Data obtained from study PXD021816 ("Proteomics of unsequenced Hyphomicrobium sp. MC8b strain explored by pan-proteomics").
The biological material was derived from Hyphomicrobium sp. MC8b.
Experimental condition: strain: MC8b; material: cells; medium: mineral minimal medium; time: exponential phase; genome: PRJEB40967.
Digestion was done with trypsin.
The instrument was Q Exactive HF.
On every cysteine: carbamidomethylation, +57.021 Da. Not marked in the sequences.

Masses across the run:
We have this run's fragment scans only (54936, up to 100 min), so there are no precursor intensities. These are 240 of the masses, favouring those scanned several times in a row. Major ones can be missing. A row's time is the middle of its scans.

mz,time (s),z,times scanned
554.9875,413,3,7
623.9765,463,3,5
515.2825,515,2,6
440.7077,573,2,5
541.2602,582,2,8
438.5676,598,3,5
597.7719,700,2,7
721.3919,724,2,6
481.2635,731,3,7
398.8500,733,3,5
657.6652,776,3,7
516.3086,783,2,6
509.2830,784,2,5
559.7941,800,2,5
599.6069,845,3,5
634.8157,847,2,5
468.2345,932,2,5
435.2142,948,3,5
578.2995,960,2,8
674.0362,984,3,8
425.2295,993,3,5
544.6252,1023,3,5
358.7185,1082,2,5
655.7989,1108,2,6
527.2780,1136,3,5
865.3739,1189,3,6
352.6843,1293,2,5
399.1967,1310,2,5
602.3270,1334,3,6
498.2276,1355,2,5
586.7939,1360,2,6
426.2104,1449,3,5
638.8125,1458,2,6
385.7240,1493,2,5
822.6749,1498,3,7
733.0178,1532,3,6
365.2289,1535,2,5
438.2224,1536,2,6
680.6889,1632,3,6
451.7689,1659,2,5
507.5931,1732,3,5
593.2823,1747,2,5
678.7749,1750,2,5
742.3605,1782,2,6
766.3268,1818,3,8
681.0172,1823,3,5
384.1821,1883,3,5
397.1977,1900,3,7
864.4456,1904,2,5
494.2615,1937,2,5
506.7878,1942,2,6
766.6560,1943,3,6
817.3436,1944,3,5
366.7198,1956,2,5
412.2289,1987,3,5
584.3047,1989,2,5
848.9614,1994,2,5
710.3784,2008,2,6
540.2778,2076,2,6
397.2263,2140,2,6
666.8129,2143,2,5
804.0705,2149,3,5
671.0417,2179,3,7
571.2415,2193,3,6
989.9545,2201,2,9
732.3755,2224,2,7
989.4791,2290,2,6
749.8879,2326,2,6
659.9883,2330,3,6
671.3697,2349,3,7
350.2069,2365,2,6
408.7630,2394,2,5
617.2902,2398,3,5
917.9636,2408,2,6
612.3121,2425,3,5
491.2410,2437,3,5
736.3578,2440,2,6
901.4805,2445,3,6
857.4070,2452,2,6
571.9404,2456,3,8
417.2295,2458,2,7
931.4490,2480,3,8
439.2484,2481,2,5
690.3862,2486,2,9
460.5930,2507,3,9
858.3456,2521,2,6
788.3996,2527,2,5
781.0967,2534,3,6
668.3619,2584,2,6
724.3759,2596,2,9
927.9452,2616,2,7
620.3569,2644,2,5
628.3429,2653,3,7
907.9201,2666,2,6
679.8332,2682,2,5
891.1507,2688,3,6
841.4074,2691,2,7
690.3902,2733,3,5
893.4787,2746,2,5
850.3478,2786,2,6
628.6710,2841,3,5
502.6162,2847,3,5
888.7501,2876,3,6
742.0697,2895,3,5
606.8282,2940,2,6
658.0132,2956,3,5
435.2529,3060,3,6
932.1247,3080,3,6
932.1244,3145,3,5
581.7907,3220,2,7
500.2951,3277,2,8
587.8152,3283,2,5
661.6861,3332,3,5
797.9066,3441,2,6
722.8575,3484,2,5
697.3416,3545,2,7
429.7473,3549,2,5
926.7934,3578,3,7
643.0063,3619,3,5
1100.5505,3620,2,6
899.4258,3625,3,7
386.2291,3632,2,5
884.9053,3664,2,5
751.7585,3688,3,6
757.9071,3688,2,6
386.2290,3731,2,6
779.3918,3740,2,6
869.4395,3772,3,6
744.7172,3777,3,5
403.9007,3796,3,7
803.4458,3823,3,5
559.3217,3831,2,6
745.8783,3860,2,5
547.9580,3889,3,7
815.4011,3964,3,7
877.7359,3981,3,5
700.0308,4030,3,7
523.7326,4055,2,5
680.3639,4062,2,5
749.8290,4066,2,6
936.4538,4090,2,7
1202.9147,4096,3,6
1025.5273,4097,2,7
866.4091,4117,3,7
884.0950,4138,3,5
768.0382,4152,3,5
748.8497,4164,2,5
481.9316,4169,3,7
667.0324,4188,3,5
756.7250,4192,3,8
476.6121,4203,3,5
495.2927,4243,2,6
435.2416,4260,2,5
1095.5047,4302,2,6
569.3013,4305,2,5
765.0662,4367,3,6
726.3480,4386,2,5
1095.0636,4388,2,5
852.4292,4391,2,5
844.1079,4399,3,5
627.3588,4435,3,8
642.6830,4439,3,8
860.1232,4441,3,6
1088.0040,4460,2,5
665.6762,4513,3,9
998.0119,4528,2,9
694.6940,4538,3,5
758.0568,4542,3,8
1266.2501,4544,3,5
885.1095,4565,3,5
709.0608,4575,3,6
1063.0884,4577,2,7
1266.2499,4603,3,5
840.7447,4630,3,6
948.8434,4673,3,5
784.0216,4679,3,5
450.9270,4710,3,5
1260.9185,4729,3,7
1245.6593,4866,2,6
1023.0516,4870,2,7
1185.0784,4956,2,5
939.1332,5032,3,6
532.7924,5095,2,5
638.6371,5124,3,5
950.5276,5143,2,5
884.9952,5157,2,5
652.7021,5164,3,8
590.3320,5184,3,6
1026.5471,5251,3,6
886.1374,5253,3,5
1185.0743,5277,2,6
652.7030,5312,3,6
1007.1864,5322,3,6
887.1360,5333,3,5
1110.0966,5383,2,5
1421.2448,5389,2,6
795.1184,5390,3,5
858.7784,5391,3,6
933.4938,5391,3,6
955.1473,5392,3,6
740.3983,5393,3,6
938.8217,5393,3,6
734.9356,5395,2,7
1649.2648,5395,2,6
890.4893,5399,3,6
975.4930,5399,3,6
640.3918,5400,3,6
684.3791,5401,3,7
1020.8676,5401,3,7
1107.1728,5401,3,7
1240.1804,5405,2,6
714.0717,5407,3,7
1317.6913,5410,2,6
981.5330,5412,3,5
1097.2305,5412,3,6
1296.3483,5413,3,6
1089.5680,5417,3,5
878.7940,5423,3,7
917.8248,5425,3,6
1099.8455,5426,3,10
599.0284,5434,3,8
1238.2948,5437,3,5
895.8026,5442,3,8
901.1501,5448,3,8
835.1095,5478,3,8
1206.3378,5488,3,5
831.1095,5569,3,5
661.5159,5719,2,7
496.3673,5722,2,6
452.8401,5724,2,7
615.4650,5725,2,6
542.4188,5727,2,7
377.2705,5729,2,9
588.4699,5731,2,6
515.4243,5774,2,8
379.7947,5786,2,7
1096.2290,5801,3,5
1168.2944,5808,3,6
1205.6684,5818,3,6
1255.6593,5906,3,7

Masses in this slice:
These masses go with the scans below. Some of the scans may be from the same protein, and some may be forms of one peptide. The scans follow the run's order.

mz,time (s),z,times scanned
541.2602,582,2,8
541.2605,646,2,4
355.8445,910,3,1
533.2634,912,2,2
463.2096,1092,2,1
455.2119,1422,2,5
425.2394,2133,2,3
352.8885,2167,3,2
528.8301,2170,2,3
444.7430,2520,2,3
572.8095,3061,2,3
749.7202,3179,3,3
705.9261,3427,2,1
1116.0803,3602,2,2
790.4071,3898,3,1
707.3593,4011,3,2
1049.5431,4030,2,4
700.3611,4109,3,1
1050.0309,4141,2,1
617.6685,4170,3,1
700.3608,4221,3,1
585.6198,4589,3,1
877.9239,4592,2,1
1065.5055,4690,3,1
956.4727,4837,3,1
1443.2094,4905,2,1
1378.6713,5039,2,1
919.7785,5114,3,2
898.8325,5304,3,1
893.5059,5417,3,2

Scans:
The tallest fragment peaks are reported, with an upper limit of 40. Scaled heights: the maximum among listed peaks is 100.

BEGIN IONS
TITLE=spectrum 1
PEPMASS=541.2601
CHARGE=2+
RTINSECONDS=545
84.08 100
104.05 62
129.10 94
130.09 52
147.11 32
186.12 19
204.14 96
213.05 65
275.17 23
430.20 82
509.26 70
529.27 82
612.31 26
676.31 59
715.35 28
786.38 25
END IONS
Annotated peaks: 147.11 is y1 +K, 204.14 is y2 +G, 275.17 is y3 +A, 430.20 is b4, 529.27 is b5 +V, 676.31 is b6 +M[+15.9949], 129.10 is y1-H2O, 130.09 is y1-NH3, 186.12 is y2-H2O, 612.31 is b6-CH4SO, 509.26 is p-CH4SO++, 84.08 is imm K-NH3, 104.05 is imm M
ID: RGTDVM[+15.9949]MAGK - 90% or RGTDVMM[+15.9949]AGK - 10%
Protein: Adenosylhomocysteinase (ahcY, A0A1I7MV39, Hyphomicrobium facile)

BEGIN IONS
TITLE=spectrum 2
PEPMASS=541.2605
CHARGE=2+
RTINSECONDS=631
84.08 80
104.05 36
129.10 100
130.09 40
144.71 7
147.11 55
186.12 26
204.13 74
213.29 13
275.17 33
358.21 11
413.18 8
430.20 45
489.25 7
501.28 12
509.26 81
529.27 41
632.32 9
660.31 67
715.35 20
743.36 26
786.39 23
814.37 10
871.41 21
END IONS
Same precursor as scan 1. A modification may sit on another residue here, which would move the fragments between the two sites. Shared peaks include that scan's b4, b5, y1, y2 and y3.
Annotated peaks: 147.11 is y1 +K, 204.13 is y2 +G, 275.17 is y3 +A, 430.20 is b4, 529.27 is b5 +V, 660.31 is b6 +M, 129.10 is y1-H2O, 130.09 is y1-NH3, 186.12 is y2-H2O, 489.25 is y5-CH4SO, 413.18 is b4-NH3, 871.41 is b9-CH4SO, 501.28 is a5, 632.32 is a6, 509.26 is p-CH4SO++, 84.08 is imm K-NH3, 104.05 is imm M
ID: RGTDVMM[+15.9949]AGK - 95%
Protein: Adenosylhomocysteinase (ahcY, A0A1I7MV39, Hyphomicrobium facile)

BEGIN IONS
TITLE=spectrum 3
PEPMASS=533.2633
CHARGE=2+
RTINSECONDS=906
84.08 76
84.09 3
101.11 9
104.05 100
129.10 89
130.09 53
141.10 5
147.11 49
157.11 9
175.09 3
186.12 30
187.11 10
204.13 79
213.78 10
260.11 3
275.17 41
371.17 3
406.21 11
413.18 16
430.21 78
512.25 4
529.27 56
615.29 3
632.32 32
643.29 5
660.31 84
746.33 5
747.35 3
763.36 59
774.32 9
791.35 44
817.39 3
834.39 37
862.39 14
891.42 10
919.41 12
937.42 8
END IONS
Compared with scan 1, this peptide measures about 15.99 Da lighter. Shared peaks include scan 1's b4, b5, y1, y2 and y3. Shifted by that mass: that scan's b6 to 660.31.
Annotated peaks: 147.11 is y1 +K, 204.13 is y2 +G, 275.17 is y3 +A, 406.21 is y4 +M, 430.21 is b4, 529.27 is b5 +V, 660.31 is b6 +M, 791.35 is b7 +M, 862.39 is b8 +A, 919.41 is b9 +G, 129.10 is y1-H2O, 130.09 is y1-NH3, 186.12 is y2-H2O, 187.11 is y2-NH3, 413.18 is b4-NH3, 512.25 is b5-NH3, 643.29 is b6-NH3, 774.32 is b7-NH3, 632.32 is a6, 763.36 is a7, 834.39 is a8, 891.42 is a9, 260.11 is int MAG, 84.08 is imm K-NH3, 101.11 is imm K, 104.05 is imm M
ID: RGTDVMMAGK - 99%
Protein: Adenosylhomocysteinase (ahcY, A0A1I7MV39, Hyphomicrobium facile)

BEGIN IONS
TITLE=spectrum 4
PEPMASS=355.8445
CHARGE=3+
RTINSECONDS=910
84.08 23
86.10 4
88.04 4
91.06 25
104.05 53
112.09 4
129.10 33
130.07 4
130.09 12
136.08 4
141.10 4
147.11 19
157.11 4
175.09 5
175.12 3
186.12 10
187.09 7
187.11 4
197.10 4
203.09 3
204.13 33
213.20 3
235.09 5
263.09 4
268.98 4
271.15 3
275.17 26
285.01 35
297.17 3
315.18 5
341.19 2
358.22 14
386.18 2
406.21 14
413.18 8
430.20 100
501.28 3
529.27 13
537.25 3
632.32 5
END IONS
Same neutral mass as scan 3, in a different charge state and at about the same time. Shared peaks include scan 3's b4, b5, y1, y2, y3 and y4.
Annotated peaks: 147.11 is y1 +K, 204.13 is y2 +G, 275.17 is y3 +A, 406.21 is y4 +M, 537.25 is y5 +M, 315.18 is b3 +RGT, 430.20 is b4 +D, 529.27 is b5 +V, 129.10 is y1-H2O, 130.09 is y1-NH3, 186.12 is y2-H2O, 187.11 is y2-NH3, 197.10 is b2-NH3, 297.17 is b3-H2O, 413.18 is b4-NH3, 501.28 is a5, 175.09 is int MA-CO, 203.09 is int MA, 235.09 is int MM-CO, 263.09 is int MM, 84.08 is imm K-NH3, 88.04 is imm D, 104.05 is imm M, 112.09 is imm R-NH3
ID: RGTDVMMAGK - 99%
Protein: Adenosylhomocysteinase (ahcY, A0A1I7MV39, Hyphomicrobium facile)

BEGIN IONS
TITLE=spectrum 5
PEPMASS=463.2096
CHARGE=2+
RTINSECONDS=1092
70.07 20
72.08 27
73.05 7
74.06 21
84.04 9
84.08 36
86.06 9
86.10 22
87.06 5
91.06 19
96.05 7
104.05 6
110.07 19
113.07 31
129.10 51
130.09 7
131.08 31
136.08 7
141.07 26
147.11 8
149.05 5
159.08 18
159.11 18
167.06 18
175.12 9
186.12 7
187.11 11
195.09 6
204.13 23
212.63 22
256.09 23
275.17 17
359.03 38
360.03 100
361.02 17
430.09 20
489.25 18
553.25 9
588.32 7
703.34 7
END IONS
Compared with scan 1, the neutral mass is about 156.10 Da lighter. Shared peaks include scan 1's y1, y2 and y3.
Annotated peaks: 147.11 is y1 +K, 204.13 is y2 +G, 275.17 is y3 +A, 553.25 is y5 +M[+15.9949]M, 159.08 is b2 +GT, 129.10 is y1-H2O, 130.09 is y1-NH3, 186.12 is y2-H2O, 187.11 is y2-NH3, 489.25 is y5-CH4SO, 588.32 is y6-CH4SO, 703.34 is y7-CH4SO, 141.07 is b2-H2O, 256.09 is b3-H2O, 131.08 is a2, 72.08 is imm V, 74.06 is imm T, 84.08 is imm K-NH3, 104.05 is imm M
ID: GTDVM[+15.9949]MAGK - 70% or GTDVMM[+15.9949]AGK - 30%
Protein: Adenosylhomocysteinase (ahcY, A0A1I7MV39, Hyphomicrobium facile)

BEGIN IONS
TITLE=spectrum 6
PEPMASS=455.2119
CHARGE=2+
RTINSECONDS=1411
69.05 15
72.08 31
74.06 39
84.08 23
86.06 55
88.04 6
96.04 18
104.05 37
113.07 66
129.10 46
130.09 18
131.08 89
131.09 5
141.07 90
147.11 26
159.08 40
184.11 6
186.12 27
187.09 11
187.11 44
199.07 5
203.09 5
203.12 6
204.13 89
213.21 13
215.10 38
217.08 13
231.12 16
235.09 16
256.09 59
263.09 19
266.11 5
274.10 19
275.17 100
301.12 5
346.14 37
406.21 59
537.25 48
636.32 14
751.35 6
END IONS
Compared with scan 4, this peptide measures about 156.10 Da lighter. Shared peaks include scan 4's y1, y2, y3, y4 and y5. Moved by the same mass: that scan's b3 to 159.08 (b2 here), b4 to 274.10 (b3 here).
Annotated peaks: 147.11 is y1 +K, 204.13 is y2 +G, 275.17 is y3 +A, 406.21 is y4 +M, 537.25 is y5 +M, 636.32 is y6 +V, 751.35 is y7 +D, 159.08 is b2 +GT, 274.10 is b3 +D, 129.10 is y1-H2O, 130.09 is y1-NH3, 186.12 is y2-H2O, 187.11 is y2-NH3, 141.07 is b2-H2O, 256.09 is b3-H2O, 131.08 is a2, 199.07 is int TD-H2O, 203.09 is int MA, 203.12 is int VM-CO, 215.10 is int DV, 217.08 is int TD, 231.12 is int VM, 235.09 is int MM-CO, 263.09 is int MM, 346.14 is int DVM, 72.08 is imm V, 74.06 is imm T, 84.08 is imm K-NH3, 88.04 is imm D, 104.05 is imm M
ID: GTDVMMAGK - 99%
Protein: Adenosylhomocysteinase (ahcY, A0A1I7MV39, Hyphomicrobium facile)

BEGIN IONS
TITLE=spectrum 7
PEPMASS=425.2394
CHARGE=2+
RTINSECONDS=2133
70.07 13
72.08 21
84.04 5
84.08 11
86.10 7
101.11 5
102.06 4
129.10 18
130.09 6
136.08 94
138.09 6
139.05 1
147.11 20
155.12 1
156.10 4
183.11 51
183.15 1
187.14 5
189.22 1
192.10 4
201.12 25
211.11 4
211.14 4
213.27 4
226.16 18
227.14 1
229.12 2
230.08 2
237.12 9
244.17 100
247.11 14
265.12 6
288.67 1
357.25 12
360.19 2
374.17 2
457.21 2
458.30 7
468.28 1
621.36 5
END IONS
Annotated peaks: 147.11 is y1 +K, 244.17 is y2 +P, 357.25 is y3 +L, 458.30 is y4 +T, 621.36 is y5 +Y, 229.12 is b2 +EV, 129.10 is y1-H2O, 130.09 is y1-NH3, 226.16 is y2-H2O, 227.14 is y2-NH3, 211.11 is b2-H2O, 374.17 is b3-H2O, 102.06 is a1, 201.12 is a2, 183.15 is int LP-CO, 211.14 is int LP, 237.12 is int YT-CO, 247.11 is int YT-H2O, 265.12 is int YT, 70.07 is imm P, 72.08 is imm V, 84.04 is imm E-H2O, 84.08 is imm K-NH3, 86.10 is imm L/I, 101.11 is imm K, 136.08 is imm Y
ID: EVYTLPK - 99%
Protein: Adenosylhomocysteinase (ahcY, A0A1I7MV39, Hyphomicrobium facile)

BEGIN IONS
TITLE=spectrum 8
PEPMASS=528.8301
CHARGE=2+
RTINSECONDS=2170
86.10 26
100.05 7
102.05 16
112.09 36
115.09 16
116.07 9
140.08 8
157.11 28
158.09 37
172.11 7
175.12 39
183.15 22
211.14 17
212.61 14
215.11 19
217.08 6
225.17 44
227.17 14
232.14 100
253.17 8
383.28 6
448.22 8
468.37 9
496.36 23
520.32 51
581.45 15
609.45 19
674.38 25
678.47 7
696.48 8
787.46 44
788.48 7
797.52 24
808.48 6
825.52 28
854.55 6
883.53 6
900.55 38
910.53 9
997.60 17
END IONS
Annotated peaks: 175.12 is y1 +R, 232.14 is y2 +G, 448.22 is y4 +SE, 674.38 is y6 +LL, 787.46 is y7 +I, 900.55 is y8 +I, 383.28 is b3 +RII, 496.36 is b4 +L, 609.45 is b5 +L, 696.48 is b6 +S, 825.52 is b7 +E, 157.11 is y1-H2O, 158.09 is y1-NH3, 215.11 is y2-NH3, 883.53 is y8-NH3, 253.17 is b2-NH3, 678.47 is b6-H2O, 808.48 is b7-NH3, 468.37 is a4, 581.45 is a5, 797.52 is a7, 520.32 is p-NH3++, 217.08 is int SE, 227.17 is int II, 86.10 is imm L/I, 102.05 is imm E, 112.09 is imm R-NH3
ID: RIILLSEGR - 99%
Protein: Adenosylhomocysteinase (ahcY, A0A1I7MV39, Hyphomicrobium facile)

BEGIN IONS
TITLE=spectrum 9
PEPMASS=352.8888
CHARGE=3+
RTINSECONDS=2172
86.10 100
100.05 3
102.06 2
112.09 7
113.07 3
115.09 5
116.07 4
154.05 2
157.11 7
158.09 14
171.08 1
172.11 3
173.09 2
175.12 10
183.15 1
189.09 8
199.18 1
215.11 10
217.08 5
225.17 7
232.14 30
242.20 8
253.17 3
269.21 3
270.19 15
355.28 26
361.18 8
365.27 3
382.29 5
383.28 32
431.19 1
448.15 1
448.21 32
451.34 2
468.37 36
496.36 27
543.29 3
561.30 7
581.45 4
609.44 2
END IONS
Same neutral mass as scan 8, in a different charge state and at about the same time. Shared peaks include that scan's b3, b4, b5, y1, y2 and y4.
Annotated peaks: 175.12 is y1 +R, 232.14 is y2 +G, 361.18 is y3 +E, 448.21 is y4 +S, 561.30 is y5 +L, 270.19 is b2 +RI, 383.28 is b3 +I, 496.36 is b4 +L, 609.44 is b5 +L, 157.11 is y1-H2O, 158.09 is y1-NH3, 215.11 is y2-NH3, 431.19 is y4-NH3, 543.29 is y5-H2O, 253.17 is b2-NH3, 365.27 is b3-H2O, 242.20 is a2, 355.28 is a3, 468.37 is a4, 581.45 is a5, 189.09 is int SE-CO, 217.08 is int SE, 86.10 is imm L/I, 102.06 is imm E, 112.09 is imm R-NH3
ID: RIILLSEGR - 99%
Protein: Adenosylhomocysteinase (ahcY, A0A1I7MV39, Hyphomicrobium facile)

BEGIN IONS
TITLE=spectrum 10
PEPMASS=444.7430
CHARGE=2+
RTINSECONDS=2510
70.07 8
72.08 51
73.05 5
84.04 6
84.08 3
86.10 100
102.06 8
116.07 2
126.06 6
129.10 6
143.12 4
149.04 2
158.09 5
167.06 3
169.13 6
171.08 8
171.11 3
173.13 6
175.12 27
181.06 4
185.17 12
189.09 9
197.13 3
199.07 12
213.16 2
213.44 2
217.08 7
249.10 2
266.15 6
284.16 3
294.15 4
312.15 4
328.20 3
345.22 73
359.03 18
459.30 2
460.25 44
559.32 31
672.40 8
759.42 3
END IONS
Annotated peaks: 175.12 is y1 +R, 345.22 is y3 +GI, 460.25 is y4 +D, 559.32 is y5 +V, 672.40 is y6 +L, 217.08 is b2 +ES, 158.09 is y1-NH3, 328.20 is y3-NH3, 199.07 is b2-H2O, 312.15 is b3-H2O, 102.06 is a1, 189.09 is a2, 143.12 is int GI-CO, 171.11 is int GI, 185.17 is int LV-CO, 213.16 is int LV, 72.08 is imm V, 84.04 is imm E-H2O, 86.10 is imm L/I
ID: ESLVDGIR - 99%
Protein: Adenosylhomocysteinase (ahcY, A0A1I7MV39, Hyphomicrobium facile)

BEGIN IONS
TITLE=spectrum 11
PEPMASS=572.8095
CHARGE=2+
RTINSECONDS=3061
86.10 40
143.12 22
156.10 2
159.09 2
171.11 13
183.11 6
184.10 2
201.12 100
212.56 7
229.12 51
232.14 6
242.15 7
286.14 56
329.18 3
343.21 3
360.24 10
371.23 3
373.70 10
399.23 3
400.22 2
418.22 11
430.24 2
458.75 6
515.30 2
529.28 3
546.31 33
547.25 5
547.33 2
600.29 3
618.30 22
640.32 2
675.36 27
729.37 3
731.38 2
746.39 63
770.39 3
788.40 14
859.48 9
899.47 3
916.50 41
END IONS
Annotated peaks: nothing assigned
ID: unknown

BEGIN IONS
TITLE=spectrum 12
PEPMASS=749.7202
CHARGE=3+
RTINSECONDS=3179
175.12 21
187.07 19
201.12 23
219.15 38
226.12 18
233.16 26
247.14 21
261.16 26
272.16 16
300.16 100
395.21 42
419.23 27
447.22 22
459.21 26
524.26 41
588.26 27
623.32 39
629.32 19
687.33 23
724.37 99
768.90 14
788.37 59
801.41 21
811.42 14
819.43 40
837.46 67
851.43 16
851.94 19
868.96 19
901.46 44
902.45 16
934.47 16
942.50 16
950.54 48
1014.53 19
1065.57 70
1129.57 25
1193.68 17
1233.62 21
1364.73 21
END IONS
Annotated peaks: nothing assigned
ID: unidentified

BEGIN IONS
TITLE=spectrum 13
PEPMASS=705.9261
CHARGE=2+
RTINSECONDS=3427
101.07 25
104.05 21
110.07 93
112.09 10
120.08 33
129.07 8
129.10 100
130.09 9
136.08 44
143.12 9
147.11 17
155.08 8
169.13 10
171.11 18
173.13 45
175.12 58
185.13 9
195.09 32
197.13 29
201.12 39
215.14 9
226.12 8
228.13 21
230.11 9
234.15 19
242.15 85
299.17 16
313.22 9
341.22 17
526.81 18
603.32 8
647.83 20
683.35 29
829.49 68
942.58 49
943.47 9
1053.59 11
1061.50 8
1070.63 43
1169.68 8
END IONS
Annotated peaks: nothing assigned
ID: no reliable match

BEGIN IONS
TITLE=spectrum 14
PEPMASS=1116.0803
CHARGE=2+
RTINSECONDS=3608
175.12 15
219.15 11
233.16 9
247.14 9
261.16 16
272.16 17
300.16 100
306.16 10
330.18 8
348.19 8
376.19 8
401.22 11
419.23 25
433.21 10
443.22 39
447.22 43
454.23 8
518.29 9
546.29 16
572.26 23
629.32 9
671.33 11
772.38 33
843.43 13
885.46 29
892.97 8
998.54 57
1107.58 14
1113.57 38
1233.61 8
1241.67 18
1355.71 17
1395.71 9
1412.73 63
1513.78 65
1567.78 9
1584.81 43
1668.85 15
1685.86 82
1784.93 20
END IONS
Annotated peaks: nothing assigned
ID: no peptide assigned

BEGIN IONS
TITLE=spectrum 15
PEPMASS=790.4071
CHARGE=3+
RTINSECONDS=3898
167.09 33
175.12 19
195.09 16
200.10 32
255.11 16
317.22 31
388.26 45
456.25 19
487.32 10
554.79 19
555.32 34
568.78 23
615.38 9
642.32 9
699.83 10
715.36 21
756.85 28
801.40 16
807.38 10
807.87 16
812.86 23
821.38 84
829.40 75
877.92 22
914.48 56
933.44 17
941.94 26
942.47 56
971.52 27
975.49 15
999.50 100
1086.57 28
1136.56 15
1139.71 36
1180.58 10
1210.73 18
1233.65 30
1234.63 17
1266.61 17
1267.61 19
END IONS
Annotated peaks: 317.22 is y3 +GLK, 388.26 is y4 +A, 487.32 is y5 +V, 615.38 is y6 +Q, 1086.57 is y10, 1233.65 is y11 +F, 456.25 is b4, 555.32 is b5 +V, 715.36 is b6 +C, 829.40 is b7 +N, 942.47 is b8 +I, 999.50 is b9 +G, 1136.56 is b10 +H, 568.78 is b10++, 642.32 is b11++ +F, 699.83 is b12++ +D, 756.85 is b13++ +N, 821.38 is b14++ +E, 877.92 is b15++ +I, 941.94 is b16++ +Q, 255.11 is b2-NH3, 1266.61 is b11-NH3, 812.86 is b14-NH3++, 933.44 is b16-NH3++, 801.40 is a7, 914.48 is a8, 167.09 is int GH-CO, 195.09 is int GH, 1267.61 is b11-NH3 iso1
ID: DRAIVCNIGHFDNEIQVAGLK - 99%
Protein: Adenosylhomocysteinase (ahcY, A0A1I7MV39, Hyphomicrobium facile)

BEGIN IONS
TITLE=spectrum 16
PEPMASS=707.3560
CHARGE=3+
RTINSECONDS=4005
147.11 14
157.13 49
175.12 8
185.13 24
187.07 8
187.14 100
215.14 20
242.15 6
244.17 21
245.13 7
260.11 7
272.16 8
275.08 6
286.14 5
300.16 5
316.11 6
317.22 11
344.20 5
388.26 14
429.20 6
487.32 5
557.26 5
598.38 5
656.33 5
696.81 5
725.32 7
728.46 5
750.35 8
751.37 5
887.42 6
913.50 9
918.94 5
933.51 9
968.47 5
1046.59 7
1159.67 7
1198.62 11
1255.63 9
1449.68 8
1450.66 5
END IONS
Relative to scan 15, the neutral mass is about 249.15 Da lighter. The peaks in common include that scan's y3, y4 and y5. Shifted by that mass, divided by the ion's charge: scan 15's b14++ to 696.81 (b12++ here).
Annotated peaks: 147.11 is y1 +K, 317.22 is y3 +GL, 388.26 is y4 +A, 487.32 is y5 +V, 244.17 is y5++, 1255.63 is y11, 918.94 is y16++, 968.47 is y17++ +V, 185.13 is b2 +AI, 696.81 is b12++, 157.13 is a2, 242.15 is int AGL
ID: AIVCNIGHFDNEIQVAGLK plus a sodium ion in place of a proton (+21.982 Da), site not determined - 90%
Protein: Adenosylhomocysteinase (ahcY, A0A1I7MV39, Hyphomicrobium facile)

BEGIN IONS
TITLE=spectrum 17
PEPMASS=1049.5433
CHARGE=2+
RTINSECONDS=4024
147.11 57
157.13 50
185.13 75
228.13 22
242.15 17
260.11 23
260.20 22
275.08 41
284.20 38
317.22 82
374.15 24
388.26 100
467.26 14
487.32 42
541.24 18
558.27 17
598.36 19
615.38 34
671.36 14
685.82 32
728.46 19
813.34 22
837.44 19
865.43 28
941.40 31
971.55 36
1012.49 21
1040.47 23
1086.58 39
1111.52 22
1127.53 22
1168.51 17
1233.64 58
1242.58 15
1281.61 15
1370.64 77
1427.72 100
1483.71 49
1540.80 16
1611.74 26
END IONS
Relative to scan 16, this peptide measures about 21.97 Da lighter. Recurring here: that scan's b2, y1, y3, y4 and y5. Moved by the same mass, divided by the ion's charge: scan 16's b12++ to 685.82, y11 to 1233.64.
Annotated peaks: 147.11 is y1 +K, 260.20 is y2 +L, 317.22 is y3 +G, 388.26 is y4 +A, 487.32 is y5 +V, 615.38 is y6 +Q, 728.46 is y7 +I, 971.55 is y9 +NE, 1086.58 is y10 +D, 1233.64 is y11 +F, 1427.72 is y13 +GH, 1540.80 is y14 +I, 185.13 is b2 +AI, 284.20 is b3 +V, 558.27 is b5 +CN, 671.36 is b6 +I, 865.43 is b8 +GH, 1012.49 is b9 +F, 1127.53 is b10 +D, 685.82 is b12++ +NE, 1483.71 is b13 +I, 1611.74 is b14 +Q, 598.36 is y6-NH3, 541.24 is b5-NH3, 157.13 is a2, 837.44 is a8, 228.13 is int NI, 242.15 is int IQ, 260.11 is int VC, 275.08 is int CN, 374.15 is int VCN
ID: AIVCNIGHFDNEIQVAGLK - 99%
Protein: Adenosylhomocysteinase (ahcY, A0A1I7MV39, Hyphomicrobium facile)

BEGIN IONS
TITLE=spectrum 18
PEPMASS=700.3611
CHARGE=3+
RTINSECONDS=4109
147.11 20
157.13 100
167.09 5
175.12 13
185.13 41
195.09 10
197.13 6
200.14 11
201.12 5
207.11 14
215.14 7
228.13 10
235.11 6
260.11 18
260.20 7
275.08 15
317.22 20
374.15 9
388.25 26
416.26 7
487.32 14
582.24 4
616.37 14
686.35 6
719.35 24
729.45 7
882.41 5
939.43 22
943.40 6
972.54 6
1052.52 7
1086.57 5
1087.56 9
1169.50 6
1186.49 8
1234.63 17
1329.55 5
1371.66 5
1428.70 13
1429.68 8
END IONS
Against scan 17, this peptide measures about 0.99 Da heavier. Recurring here: that scan's b2, y1, y2, y3, y4 and y5. Moved by the same mass: that scan's y6 to 616.37, y7 to 729.45, y9 to 972.54, y10 to 1087.56, y11 to 1234.63.
Annotated peaks: 147.11 is y1 +K, 260.20 is y2 +L, 317.22 is y3 +G, 388.25 is y4 +A, 487.32 is y5 +V, 616.37 is y6 +Q[+0.9840], 729.45 is y7 +I, 972.54 is y9 +NE, 1087.56 is y10 +D, 1234.63 is y11 +F, 686.35 is y12++ +H, 1428.70 is y13 +G, 185.13 is b2 +AI, 157.13 is a2, 167.09 is int GH-CO, 195.09 is int GH, 200.14 is int NI-CO, 228.13 is int NI, 260.11 is int VC, 275.08 is int CN, 374.15 is int VCN
ID: AIVCNIGHFDNEIQ[+0.9840]VAGLK - 98%
Protein: Adenosylhomocysteinase (ahcY, A0A1I7MV39, Hyphomicrobium facile)

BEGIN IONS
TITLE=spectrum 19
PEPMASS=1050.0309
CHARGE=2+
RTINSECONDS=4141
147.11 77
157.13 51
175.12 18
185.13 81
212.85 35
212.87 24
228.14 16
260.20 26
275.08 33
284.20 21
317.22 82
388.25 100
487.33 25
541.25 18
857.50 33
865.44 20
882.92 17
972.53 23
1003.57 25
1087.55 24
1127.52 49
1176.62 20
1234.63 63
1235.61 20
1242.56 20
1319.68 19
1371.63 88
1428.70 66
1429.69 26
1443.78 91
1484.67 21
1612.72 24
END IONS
The same neutral mass as scan 18, at another charge. A modification may sit on another residue here, which would move the fragments between the two sites. The peaks in common include scan 18's y2, y3, y4, y5, y9, y10, y11 and y13.
Annotated peaks: 147.11 is y1 +K, 260.20 is y2 +L, 317.22 is y3 +G, 388.25 is y4 +A, 487.33 is y5 +V, 857.50 is y8 +EIQ, 972.53 is y9 +N[+0.9840], 1087.55 is y10 +D, 1234.63 is y11 +F, 1428.70 is y13 +GH, 185.13 is b2 +AI, 284.20 is b3 +V, 865.44 is b8, 1127.52 is b10 +FD, 1242.56 is b11 +N[+0.9840], 1484.67 is b13 +EI, 1612.72 is b14 +Q, 541.25 is b5-NH3, 882.92 is b16-H2O++, 157.13 is a2, 275.08 is int CN
ID: AIVCNIGHFDN[+0.9840]EIQVAGLK - 99%
Protein: Adenosylhomocysteinase (ahcY, A0A1I7MV39, Hyphomicrobium facile)

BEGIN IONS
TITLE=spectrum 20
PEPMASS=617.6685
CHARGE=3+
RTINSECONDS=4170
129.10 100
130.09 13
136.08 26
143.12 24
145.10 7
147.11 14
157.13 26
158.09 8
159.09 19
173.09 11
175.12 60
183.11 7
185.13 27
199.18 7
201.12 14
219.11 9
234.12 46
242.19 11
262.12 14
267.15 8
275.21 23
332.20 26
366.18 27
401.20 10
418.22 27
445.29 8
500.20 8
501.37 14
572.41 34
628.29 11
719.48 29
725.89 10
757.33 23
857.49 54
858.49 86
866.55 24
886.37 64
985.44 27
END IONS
Annotated peaks: 147.11 is y1 +K, 275.21 is y2 +K, 501.37 is y4 +LL, 572.41 is y5 +A, 719.48 is y6 +F, 866.55 is y7 +F, 628.29 is b6, 757.33 is b7 +E, 886.37 is b8 +E, 985.44 is b9 +V, 129.10 is y1-H2O, 130.09 is y1-NH3, 332.20 is int FAL, 366.18 is int FFA, 500.20 is int PGSEE
ID: KPGSEEEEVFFALLKK - 99%
Protein: Adenosylhomocysteinase (ahcY, A0A1I7MV39, Hyphomicrobium facile)

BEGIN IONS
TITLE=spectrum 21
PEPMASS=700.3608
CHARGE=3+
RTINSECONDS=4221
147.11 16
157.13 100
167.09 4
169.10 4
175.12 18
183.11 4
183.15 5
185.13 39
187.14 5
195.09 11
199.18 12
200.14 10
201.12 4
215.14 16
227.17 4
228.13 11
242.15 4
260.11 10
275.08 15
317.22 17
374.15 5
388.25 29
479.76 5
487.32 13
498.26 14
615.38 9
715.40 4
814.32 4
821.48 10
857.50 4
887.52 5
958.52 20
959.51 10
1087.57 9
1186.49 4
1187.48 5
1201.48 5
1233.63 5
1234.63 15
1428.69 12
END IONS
The same precursor as scan 18, but 2 min later. A modification may sit on another residue here, which would move the fragments between the two sites. Recurring here: scan 18's b2, y1, y3, y4, y5, y10, y11 and y13.
Annotated peaks: 147.11 is y1 +K, 317.22 is y3 +GL, 388.25 is y4 +A, 487.32 is y5 +V, 615.38 is y6 +Q, 857.50 is y8 +EI, 1087.57 is y10 +DN[+0.9840], 1234.63 is y11 +F, 1428.69 is y13 +GH, 185.13 is b2 +AI, 157.13 is a2, 167.09 is int GH-CO, 195.09 is int GH, 200.14 is int NI-CO, 228.13 is int NI, 242.15 is int IQ, 260.11 is int VC, 275.08 is int CN, 374.15 is int VCN
ID: AIVCNIGHFDN[+0.9840]EIQVAGLK - 90%
Protein: Adenosylhomocysteinase (ahcY, A0A1I7MV39, Hyphomicrobium facile)

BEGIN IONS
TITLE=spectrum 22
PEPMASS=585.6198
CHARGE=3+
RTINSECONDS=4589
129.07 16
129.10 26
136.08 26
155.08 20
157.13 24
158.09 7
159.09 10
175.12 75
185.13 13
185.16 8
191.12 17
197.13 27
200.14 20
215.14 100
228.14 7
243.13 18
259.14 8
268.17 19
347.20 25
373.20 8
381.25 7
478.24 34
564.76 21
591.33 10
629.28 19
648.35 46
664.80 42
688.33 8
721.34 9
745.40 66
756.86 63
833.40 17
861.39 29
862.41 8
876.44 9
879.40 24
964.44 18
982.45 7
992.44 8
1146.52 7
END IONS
Annotated peaks: 175.12 is y1 +R, 347.20 is y3 +AT, 478.24 is y4 +M, 591.33 is y5 +L, 648.35 is y6 +G, 745.40 is y7 +P, 373.20 is y7++, 876.44 is y8 +M, 564.76 is y10++ +TE[+21.9819], 629.28 is y11++ +E, 664.80 is y12++ +A, 721.34 is y13++ +I, 756.86 is y14++ +A, 243.13 is b2 +EI, 879.40 is b8, 158.09 is y1-NH3, 259.14 is y2-NH3, 861.39 is b8-H2O, 992.44 is b9-H2O, 1146.52 is b11-H2O, 215.14 is a2, 155.08 is int PG, 157.13 is int IA-CO, 185.13 is int IA, 268.17 is int PGL
ID: EIAIAETEMPGLMATR with a sodium ion in place of a proton (+21.982 Da); the site is not settled - 90%
Protein: Adenosylhomocysteinase (ahcY, A0A1I7MV39, Hyphomicrobium facile)

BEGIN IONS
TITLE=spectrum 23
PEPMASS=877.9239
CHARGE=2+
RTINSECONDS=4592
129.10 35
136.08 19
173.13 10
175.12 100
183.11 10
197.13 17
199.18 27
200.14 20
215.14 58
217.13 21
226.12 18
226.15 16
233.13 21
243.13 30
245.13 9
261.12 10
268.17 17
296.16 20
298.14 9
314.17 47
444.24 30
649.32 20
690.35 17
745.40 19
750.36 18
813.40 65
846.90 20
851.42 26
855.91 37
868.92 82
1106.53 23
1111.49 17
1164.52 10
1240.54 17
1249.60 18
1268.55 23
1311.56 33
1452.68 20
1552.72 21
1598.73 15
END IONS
Same neutral mass as scan 22, at another charge and at about the same time. A modification may sit on another residue here, which would move the fragments between the two sites. Recurring here: that scan's b2, y1 and y7.
Annotated peaks: 175.12 is y1 +R, 745.40 is y7, 1106.53 is y10 +TEM, 813.40 is y15++, 243.13 is b2 +EI, 314.17 is b3 +A, 649.32 is b6 +IAE[+21.9819], 750.36 is b7 +T, 1164.52 is b11, 1240.54 is y11-NH3, 1311.56 is y12-NH3, 296.16 is b3-H2O, 215.14 is a2, 868.92 is p-H2O++, 245.13 is int LM, 268.17 is int PGL
ID: EIAIAETEMPGLMATR, carrying a sodium ion in place of a proton (+21.982 Da) at an undetermined site - 90%
Protein: Adenosylhomocysteinase (ahcY, A0A1I7MV39, Hyphomicrobium facile)

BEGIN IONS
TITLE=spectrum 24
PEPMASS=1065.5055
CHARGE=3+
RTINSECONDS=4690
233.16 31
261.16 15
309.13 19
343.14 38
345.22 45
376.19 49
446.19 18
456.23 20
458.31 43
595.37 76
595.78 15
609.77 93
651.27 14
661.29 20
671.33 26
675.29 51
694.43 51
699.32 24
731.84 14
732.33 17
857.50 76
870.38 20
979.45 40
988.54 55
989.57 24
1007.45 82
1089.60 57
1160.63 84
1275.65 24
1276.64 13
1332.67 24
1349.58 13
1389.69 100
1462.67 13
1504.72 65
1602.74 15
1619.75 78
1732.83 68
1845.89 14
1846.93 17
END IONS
Annotated peaks: 345.22 is y3 +GLR, 458.31 is y4 +L, 595.37 is y5 +H, 694.43 is y6 +V, 988.54 is y8 +M[+15.9949]F, 1089.60 is y9 +T, 1160.63 is y10 +A, 1275.65 is y11 +D, 1332.67 is y12 +G, 1389.69 is y13 +G, 1504.72 is y14 +D, 1619.75 is y15 +D, 1732.83 is y16 +L, 261.16 is b2 +LF, 1349.58 is b12, 1462.67 is b13 +I, 233.16 is a2, 343.14 is int MPN, 456.23 is int MPNL
ID: LFEW[+31.9898]GDGGMPNLILDDGGDATM[+15.9949]FVHLGLR - 45% or LFEWGDGGM[+31.9898]PNLILDDGGDATM[+15.9949]FVHLGLR - 35% or something else - 20%
Protein: Adenosylhomocysteinase (ahcY, A0A1I7MV39, Hyphomicrobium facile), if the peptide is right

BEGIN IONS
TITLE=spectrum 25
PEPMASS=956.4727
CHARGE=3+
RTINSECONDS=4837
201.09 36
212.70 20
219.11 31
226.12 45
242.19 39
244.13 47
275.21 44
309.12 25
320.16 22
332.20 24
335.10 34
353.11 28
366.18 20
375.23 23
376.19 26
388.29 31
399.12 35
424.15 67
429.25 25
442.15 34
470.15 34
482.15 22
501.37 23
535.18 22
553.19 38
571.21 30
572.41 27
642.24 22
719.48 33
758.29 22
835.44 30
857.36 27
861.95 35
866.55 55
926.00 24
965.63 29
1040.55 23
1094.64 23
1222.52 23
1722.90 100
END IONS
Compared with scan 20, the neutral mass is about 1016.41 Da heavier. Shared peaks include scan 20's y2, y4, y5, y6 and y7.
Annotated peaks: 275.21 is y2 +KK, 388.29 is y3 +L, 501.37 is y4 +L, 572.41 is y5 +A, 719.48 is y6 +F, 866.55 is y7 +F, 965.63 is y8 +V, 1094.64 is y9 +E, 1722.90 is y15, 861.95 is y15++, 926.00 is y16++ +K, 201.09 is b2 +AE, 470.15 is b5 +N[-17.0265]GD, 571.21 is b6 +T, 642.24 is b7 +A, 553.19 is b6-H2O, 442.15 is a5, 219.11 is int AF, 242.19 is int LK, 244.13 is int DK, 320.16 is int TAF, 332.20 is int AFL, 366.18 is int FFA, 376.19 is int FLD, 399.12 is int EN[-17.0265]GD
ID: AEN[-17.0265]GDTAFLDKPGSEEEEVFFALLKK - 70% or something else - 30%
Protein: Adenosylhomocysteinase (ahcY, A0A1I7MV39, Hyphomicrobium facile), if the peptide is right

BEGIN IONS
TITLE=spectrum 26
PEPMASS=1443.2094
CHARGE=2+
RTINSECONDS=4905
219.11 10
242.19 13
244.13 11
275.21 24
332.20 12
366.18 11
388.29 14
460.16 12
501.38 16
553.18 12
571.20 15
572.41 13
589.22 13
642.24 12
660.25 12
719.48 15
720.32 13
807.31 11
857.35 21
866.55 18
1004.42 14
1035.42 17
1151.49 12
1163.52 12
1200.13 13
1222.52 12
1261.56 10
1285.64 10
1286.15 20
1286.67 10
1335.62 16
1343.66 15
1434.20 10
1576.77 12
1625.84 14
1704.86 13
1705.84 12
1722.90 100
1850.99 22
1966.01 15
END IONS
Against scan 20, this peptide measures about 1034.42 Da heavier. Shared peaks include scan 20's y2, y4, y5, y6 and y7.
Annotated peaks: 275.21 is y2 +KK, 388.29 is y3 +L, 501.38 is y4 +L, 572.41 is y5 +A, 719.48 is y6 +F, 866.55 is y7 +F, 1625.84 is y14, 1722.90 is y15 +P, 1850.99 is y16 +K, 1966.01 is y17 +D, 1285.64 is y23++, 660.25 is b7, 807.31 is b8 +F, 1035.42 is b10 +LD, 1163.52 is b11 +K, 1704.86 is y15-H2O, 1705.84 is y15-NH3, 571.20 is b6-H2O, 642.24 is b7-H2O, 1434.20 is p-H2O++, 219.11 is int AF, 242.19 is int LK, 244.13 is int DK, 332.20 is int AFL, 366.18 is int FFA, 1286.15 is y23++ iso1
ID: AEN[+0.9840]GDTAFLDKPGSEEEEVFFALLKK - 80% or something else - 20%
Protein: Adenosylhomocysteinase (ahcY, A0A1I7MV39, Hyphomicrobium facile), if the peptide is right

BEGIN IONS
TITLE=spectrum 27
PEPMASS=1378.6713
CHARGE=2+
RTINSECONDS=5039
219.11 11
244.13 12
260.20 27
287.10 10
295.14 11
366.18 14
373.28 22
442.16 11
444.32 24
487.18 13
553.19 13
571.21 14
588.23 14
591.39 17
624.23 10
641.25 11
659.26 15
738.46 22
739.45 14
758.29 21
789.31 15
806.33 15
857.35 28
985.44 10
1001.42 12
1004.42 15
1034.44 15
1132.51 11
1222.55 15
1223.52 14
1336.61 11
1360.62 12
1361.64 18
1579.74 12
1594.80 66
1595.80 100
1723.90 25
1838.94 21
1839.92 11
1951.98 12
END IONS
Annotated peaks: 260.20 is y2 +LK, 373.28 is y3 +L, 444.32 is y4 +A, 591.39 is y5 +F, 738.46 is y6 +F, 1594.80 is y14, 487.18 is b5, 588.23 is b6 +T, 659.26 is b7 +A, 806.33 is b8 +F, 1034.44 is b10 +LD, 641.25 is b7-H2O, 789.31 is b8-NH3, 219.11 is int AF, 244.13 is int DK, 287.10 is int NGD, 295.14 is int FF, 366.18 is int FFA, 1595.80 is y14 iso1
ID: AENGDTAFLDKPGSEEEEVFFALLK - 90%
Protein: Adenosylhomocysteinase (ahcY, A0A1I7MV39, Hyphomicrobium facile)

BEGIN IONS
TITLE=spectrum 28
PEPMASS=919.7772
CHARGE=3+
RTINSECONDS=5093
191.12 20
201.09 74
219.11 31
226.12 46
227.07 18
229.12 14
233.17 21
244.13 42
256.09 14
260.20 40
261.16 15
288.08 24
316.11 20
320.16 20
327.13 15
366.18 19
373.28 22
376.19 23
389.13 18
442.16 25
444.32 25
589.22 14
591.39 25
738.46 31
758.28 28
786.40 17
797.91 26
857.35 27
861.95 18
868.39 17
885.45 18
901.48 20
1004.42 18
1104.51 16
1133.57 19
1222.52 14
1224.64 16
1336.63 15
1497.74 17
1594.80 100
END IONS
Compared with scan 27, the neutral mass is about 0.98 Da heavier. The peaks in common include that scan's y2, y3, y4, y5, y6 and y14.
Annotated peaks: 260.20 is y2 +LK, 373.28 is y3 +L, 444.32 is y4 +A, 591.39 is y5 +F, 738.46 is y6 +F, 1224.64 is y10, 1497.74 is y13 +GSE, 1594.80 is y14 +P, 797.91 is y14++, 861.95 is y15++ +K, 201.09 is b2 +AE, 316.11 is b3 +N[+0.9840], 191.12 is int AF-CO, 219.11 is int AF, 229.12 is int LD, 233.17 is int FL-CO, 244.13 is int DK, 261.16 is int FL, 288.08 is int N[+0.9840]GD, 320.16 is int TAF, 366.18 is int FFA, 376.19 is int FLD, 389.13 is int N[+0.9840]GDT
ID: AEN[+0.9840]GDTAFLDKPGSEEEEVFFALLK - 98%
Protein: Adenosylhomocysteinase (ahcY, A0A1I7MV39, Hyphomicrobium facile)

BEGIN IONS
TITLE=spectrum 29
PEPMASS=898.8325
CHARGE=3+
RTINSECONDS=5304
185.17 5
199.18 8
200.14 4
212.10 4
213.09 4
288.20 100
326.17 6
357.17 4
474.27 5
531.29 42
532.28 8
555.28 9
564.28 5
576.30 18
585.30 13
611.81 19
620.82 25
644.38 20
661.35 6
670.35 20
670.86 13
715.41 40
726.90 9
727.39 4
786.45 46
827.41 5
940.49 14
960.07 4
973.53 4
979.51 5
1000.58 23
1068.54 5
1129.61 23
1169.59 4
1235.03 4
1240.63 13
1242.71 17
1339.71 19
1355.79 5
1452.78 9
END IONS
Annotated peaks: 288.20 is y2 +IR, 474.27 is y4 +AD, 531.29 is y5 +G, 644.38 is y6 +L, 715.41 is y7 +A, 786.45 is y8 +A, 1000.58 is y10 +TL, 1129.61 is y11 +E, 1242.71 is y12 +I, 1355.79 is y13 +L, 827.41 is b8, 940.49 is b9 +I, 1068.54 is b10 +Q, 1169.59 is b11 +T, 585.30 is b11++, 1240.63 is b12 +A, 620.82 is b12++, 1339.71 is b13 +V, 670.35 is b13++, 1452.78 is b14 +L, 726.90 is b14++, 576.30 is b11-H2O++, 611.81 is b12-H2O++, 661.35 is b13-H2O++, 357.17 is int LGAD
ID: IAGSLHM[+15.9949]TIQTAVLIETLAALGADIR - 99%
Protein: Adenosylhomocysteinase (ahcY, A0A1I7MV39, Hyphomicrobium facile)

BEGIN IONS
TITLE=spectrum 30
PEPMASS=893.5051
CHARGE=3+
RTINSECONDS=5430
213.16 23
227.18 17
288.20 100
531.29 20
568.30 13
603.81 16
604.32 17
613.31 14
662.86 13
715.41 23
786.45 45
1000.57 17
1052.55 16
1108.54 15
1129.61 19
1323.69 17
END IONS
Relative to scan 29, this peptide measures about 15.98 Da lighter. Recurring here: scan 29's y2, y5, y7, y8, y10 and y11. Shifted by that mass: that scan's b10 to 1052.55.
Annotated peaks: 288.20 is y2 +IR, 531.29 is y5 +GAD, 715.41 is y7 +AL, 786.45 is y8 +A, 1000.57 is y10 +TL, 1129.61 is y11 +E, 1052.55 is b10, 1323.69 is b13 +TAV, 568.30 is b11-H2O++, 603.81 is b12-H2O++, 604.32 is b12-NH3++, 213.16 is int VL, 227.18 is int LI
ID: IAGSLHMTIQTAVLIETLAALGADIR - 90%
Protein: Adenosylhomocysteinase (ahcY, A0A1I7MV39, Hyphomicrobium facile)

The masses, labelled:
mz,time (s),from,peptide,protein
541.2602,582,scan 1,RGTDVM[+15.9949]MAGK (site uncertain),ahcY
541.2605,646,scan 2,RGTDVMM[+15.9949]AGK,ahcY
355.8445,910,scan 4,RGTDVMMAGK,ahcY
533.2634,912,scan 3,RGTDVMMAGK,ahcY
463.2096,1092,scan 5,GTDVM[+15.9949]MAGK (site uncertain),ahcY
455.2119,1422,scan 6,GTDVMMAGK,ahcY
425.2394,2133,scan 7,EVYTLPK,ahcY
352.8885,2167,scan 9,RIILLSEGR,ahcY
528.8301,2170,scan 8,RIILLSEGR,ahcY
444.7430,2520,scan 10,ESLVDGIR,ahcY
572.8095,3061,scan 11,not assigned,-
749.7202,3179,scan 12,not assigned,-
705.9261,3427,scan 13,not assigned,-
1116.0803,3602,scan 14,not assigned,-
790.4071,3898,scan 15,DRAIVCNIGHFDNEIQVAGLK,ahcY
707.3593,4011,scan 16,"AIVCNIGHFDNEIQVAGLK, carrying a sodium ion in place of a proton (+21.982 Da) at an undetermined site",ahcY
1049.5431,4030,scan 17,AIVCNIGHFDNEIQVAGLK,ahcY
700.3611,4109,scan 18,AIVCNIGHFDNEIQ[+0.9840]VAGLK,ahcY
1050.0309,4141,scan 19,AIVCNIGHFDN[+0.9840]EIQVAGLK,ahcY
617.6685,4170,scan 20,KPGSEEEEVFFALLKK,ahcY
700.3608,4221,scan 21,AIVCNIGHFDN[+0.9840]EIQVAGLK,ahcY
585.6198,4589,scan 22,EIAIAETEMPGLMATR with a sodium ion in place of a proton (+21.982 Da) (unlocalised),ahcY
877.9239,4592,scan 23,"EIAIAETEMPGLMATR, carrying a sodium ion in place of a proton (+21.982 Da) at an undetermined site",ahcY
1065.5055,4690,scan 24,LFEW[+31.9898]GDGGMPNLILDDGGDATM[+15.9949]FVHLGLR (only a guess),"ahcY, if the peptide is right"
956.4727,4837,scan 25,AEN[-17.0265]GDTAFLDKPGSEEEEVFFALLKK (uncertain),"ahcY, if the peptide is right"
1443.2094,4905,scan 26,AEN[+0.9840]GDTAFLDKPGSEEEEVFFALLKK (uncertain),"ahcY, if the peptide is right"
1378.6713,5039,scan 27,AENGDTAFLDKPGSEEEEVFFALLK,ahcY
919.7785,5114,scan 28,AEN[+0.9840]GDTAFLDKPGSEEEEVFFALLK,ahcY
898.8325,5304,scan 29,IAGSLHM[+15.9949]TIQTAVLIETLAALGADIR,ahcY
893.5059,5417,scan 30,IAGSLHMTIQTAVLIETLAALGADIR,ahcY

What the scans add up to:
- Scans 1, 2, 3, 4, 5, 6, 7, 8, 9, 10, 15, 16, 17, 18, 19, 20, 21, 22, 23, 27, 28, 29 and 30: 11 peptides of Adenosylhomocysteinase (ahcY, A0A1I7MV39, Hyphomicrobium facile). These scans cover residues 22-37, 51-76, 147-172, 236-253, 331-351, 372-380 and 419-425 of its 469 residues. Scans 24, 25 and 26 may belong here too.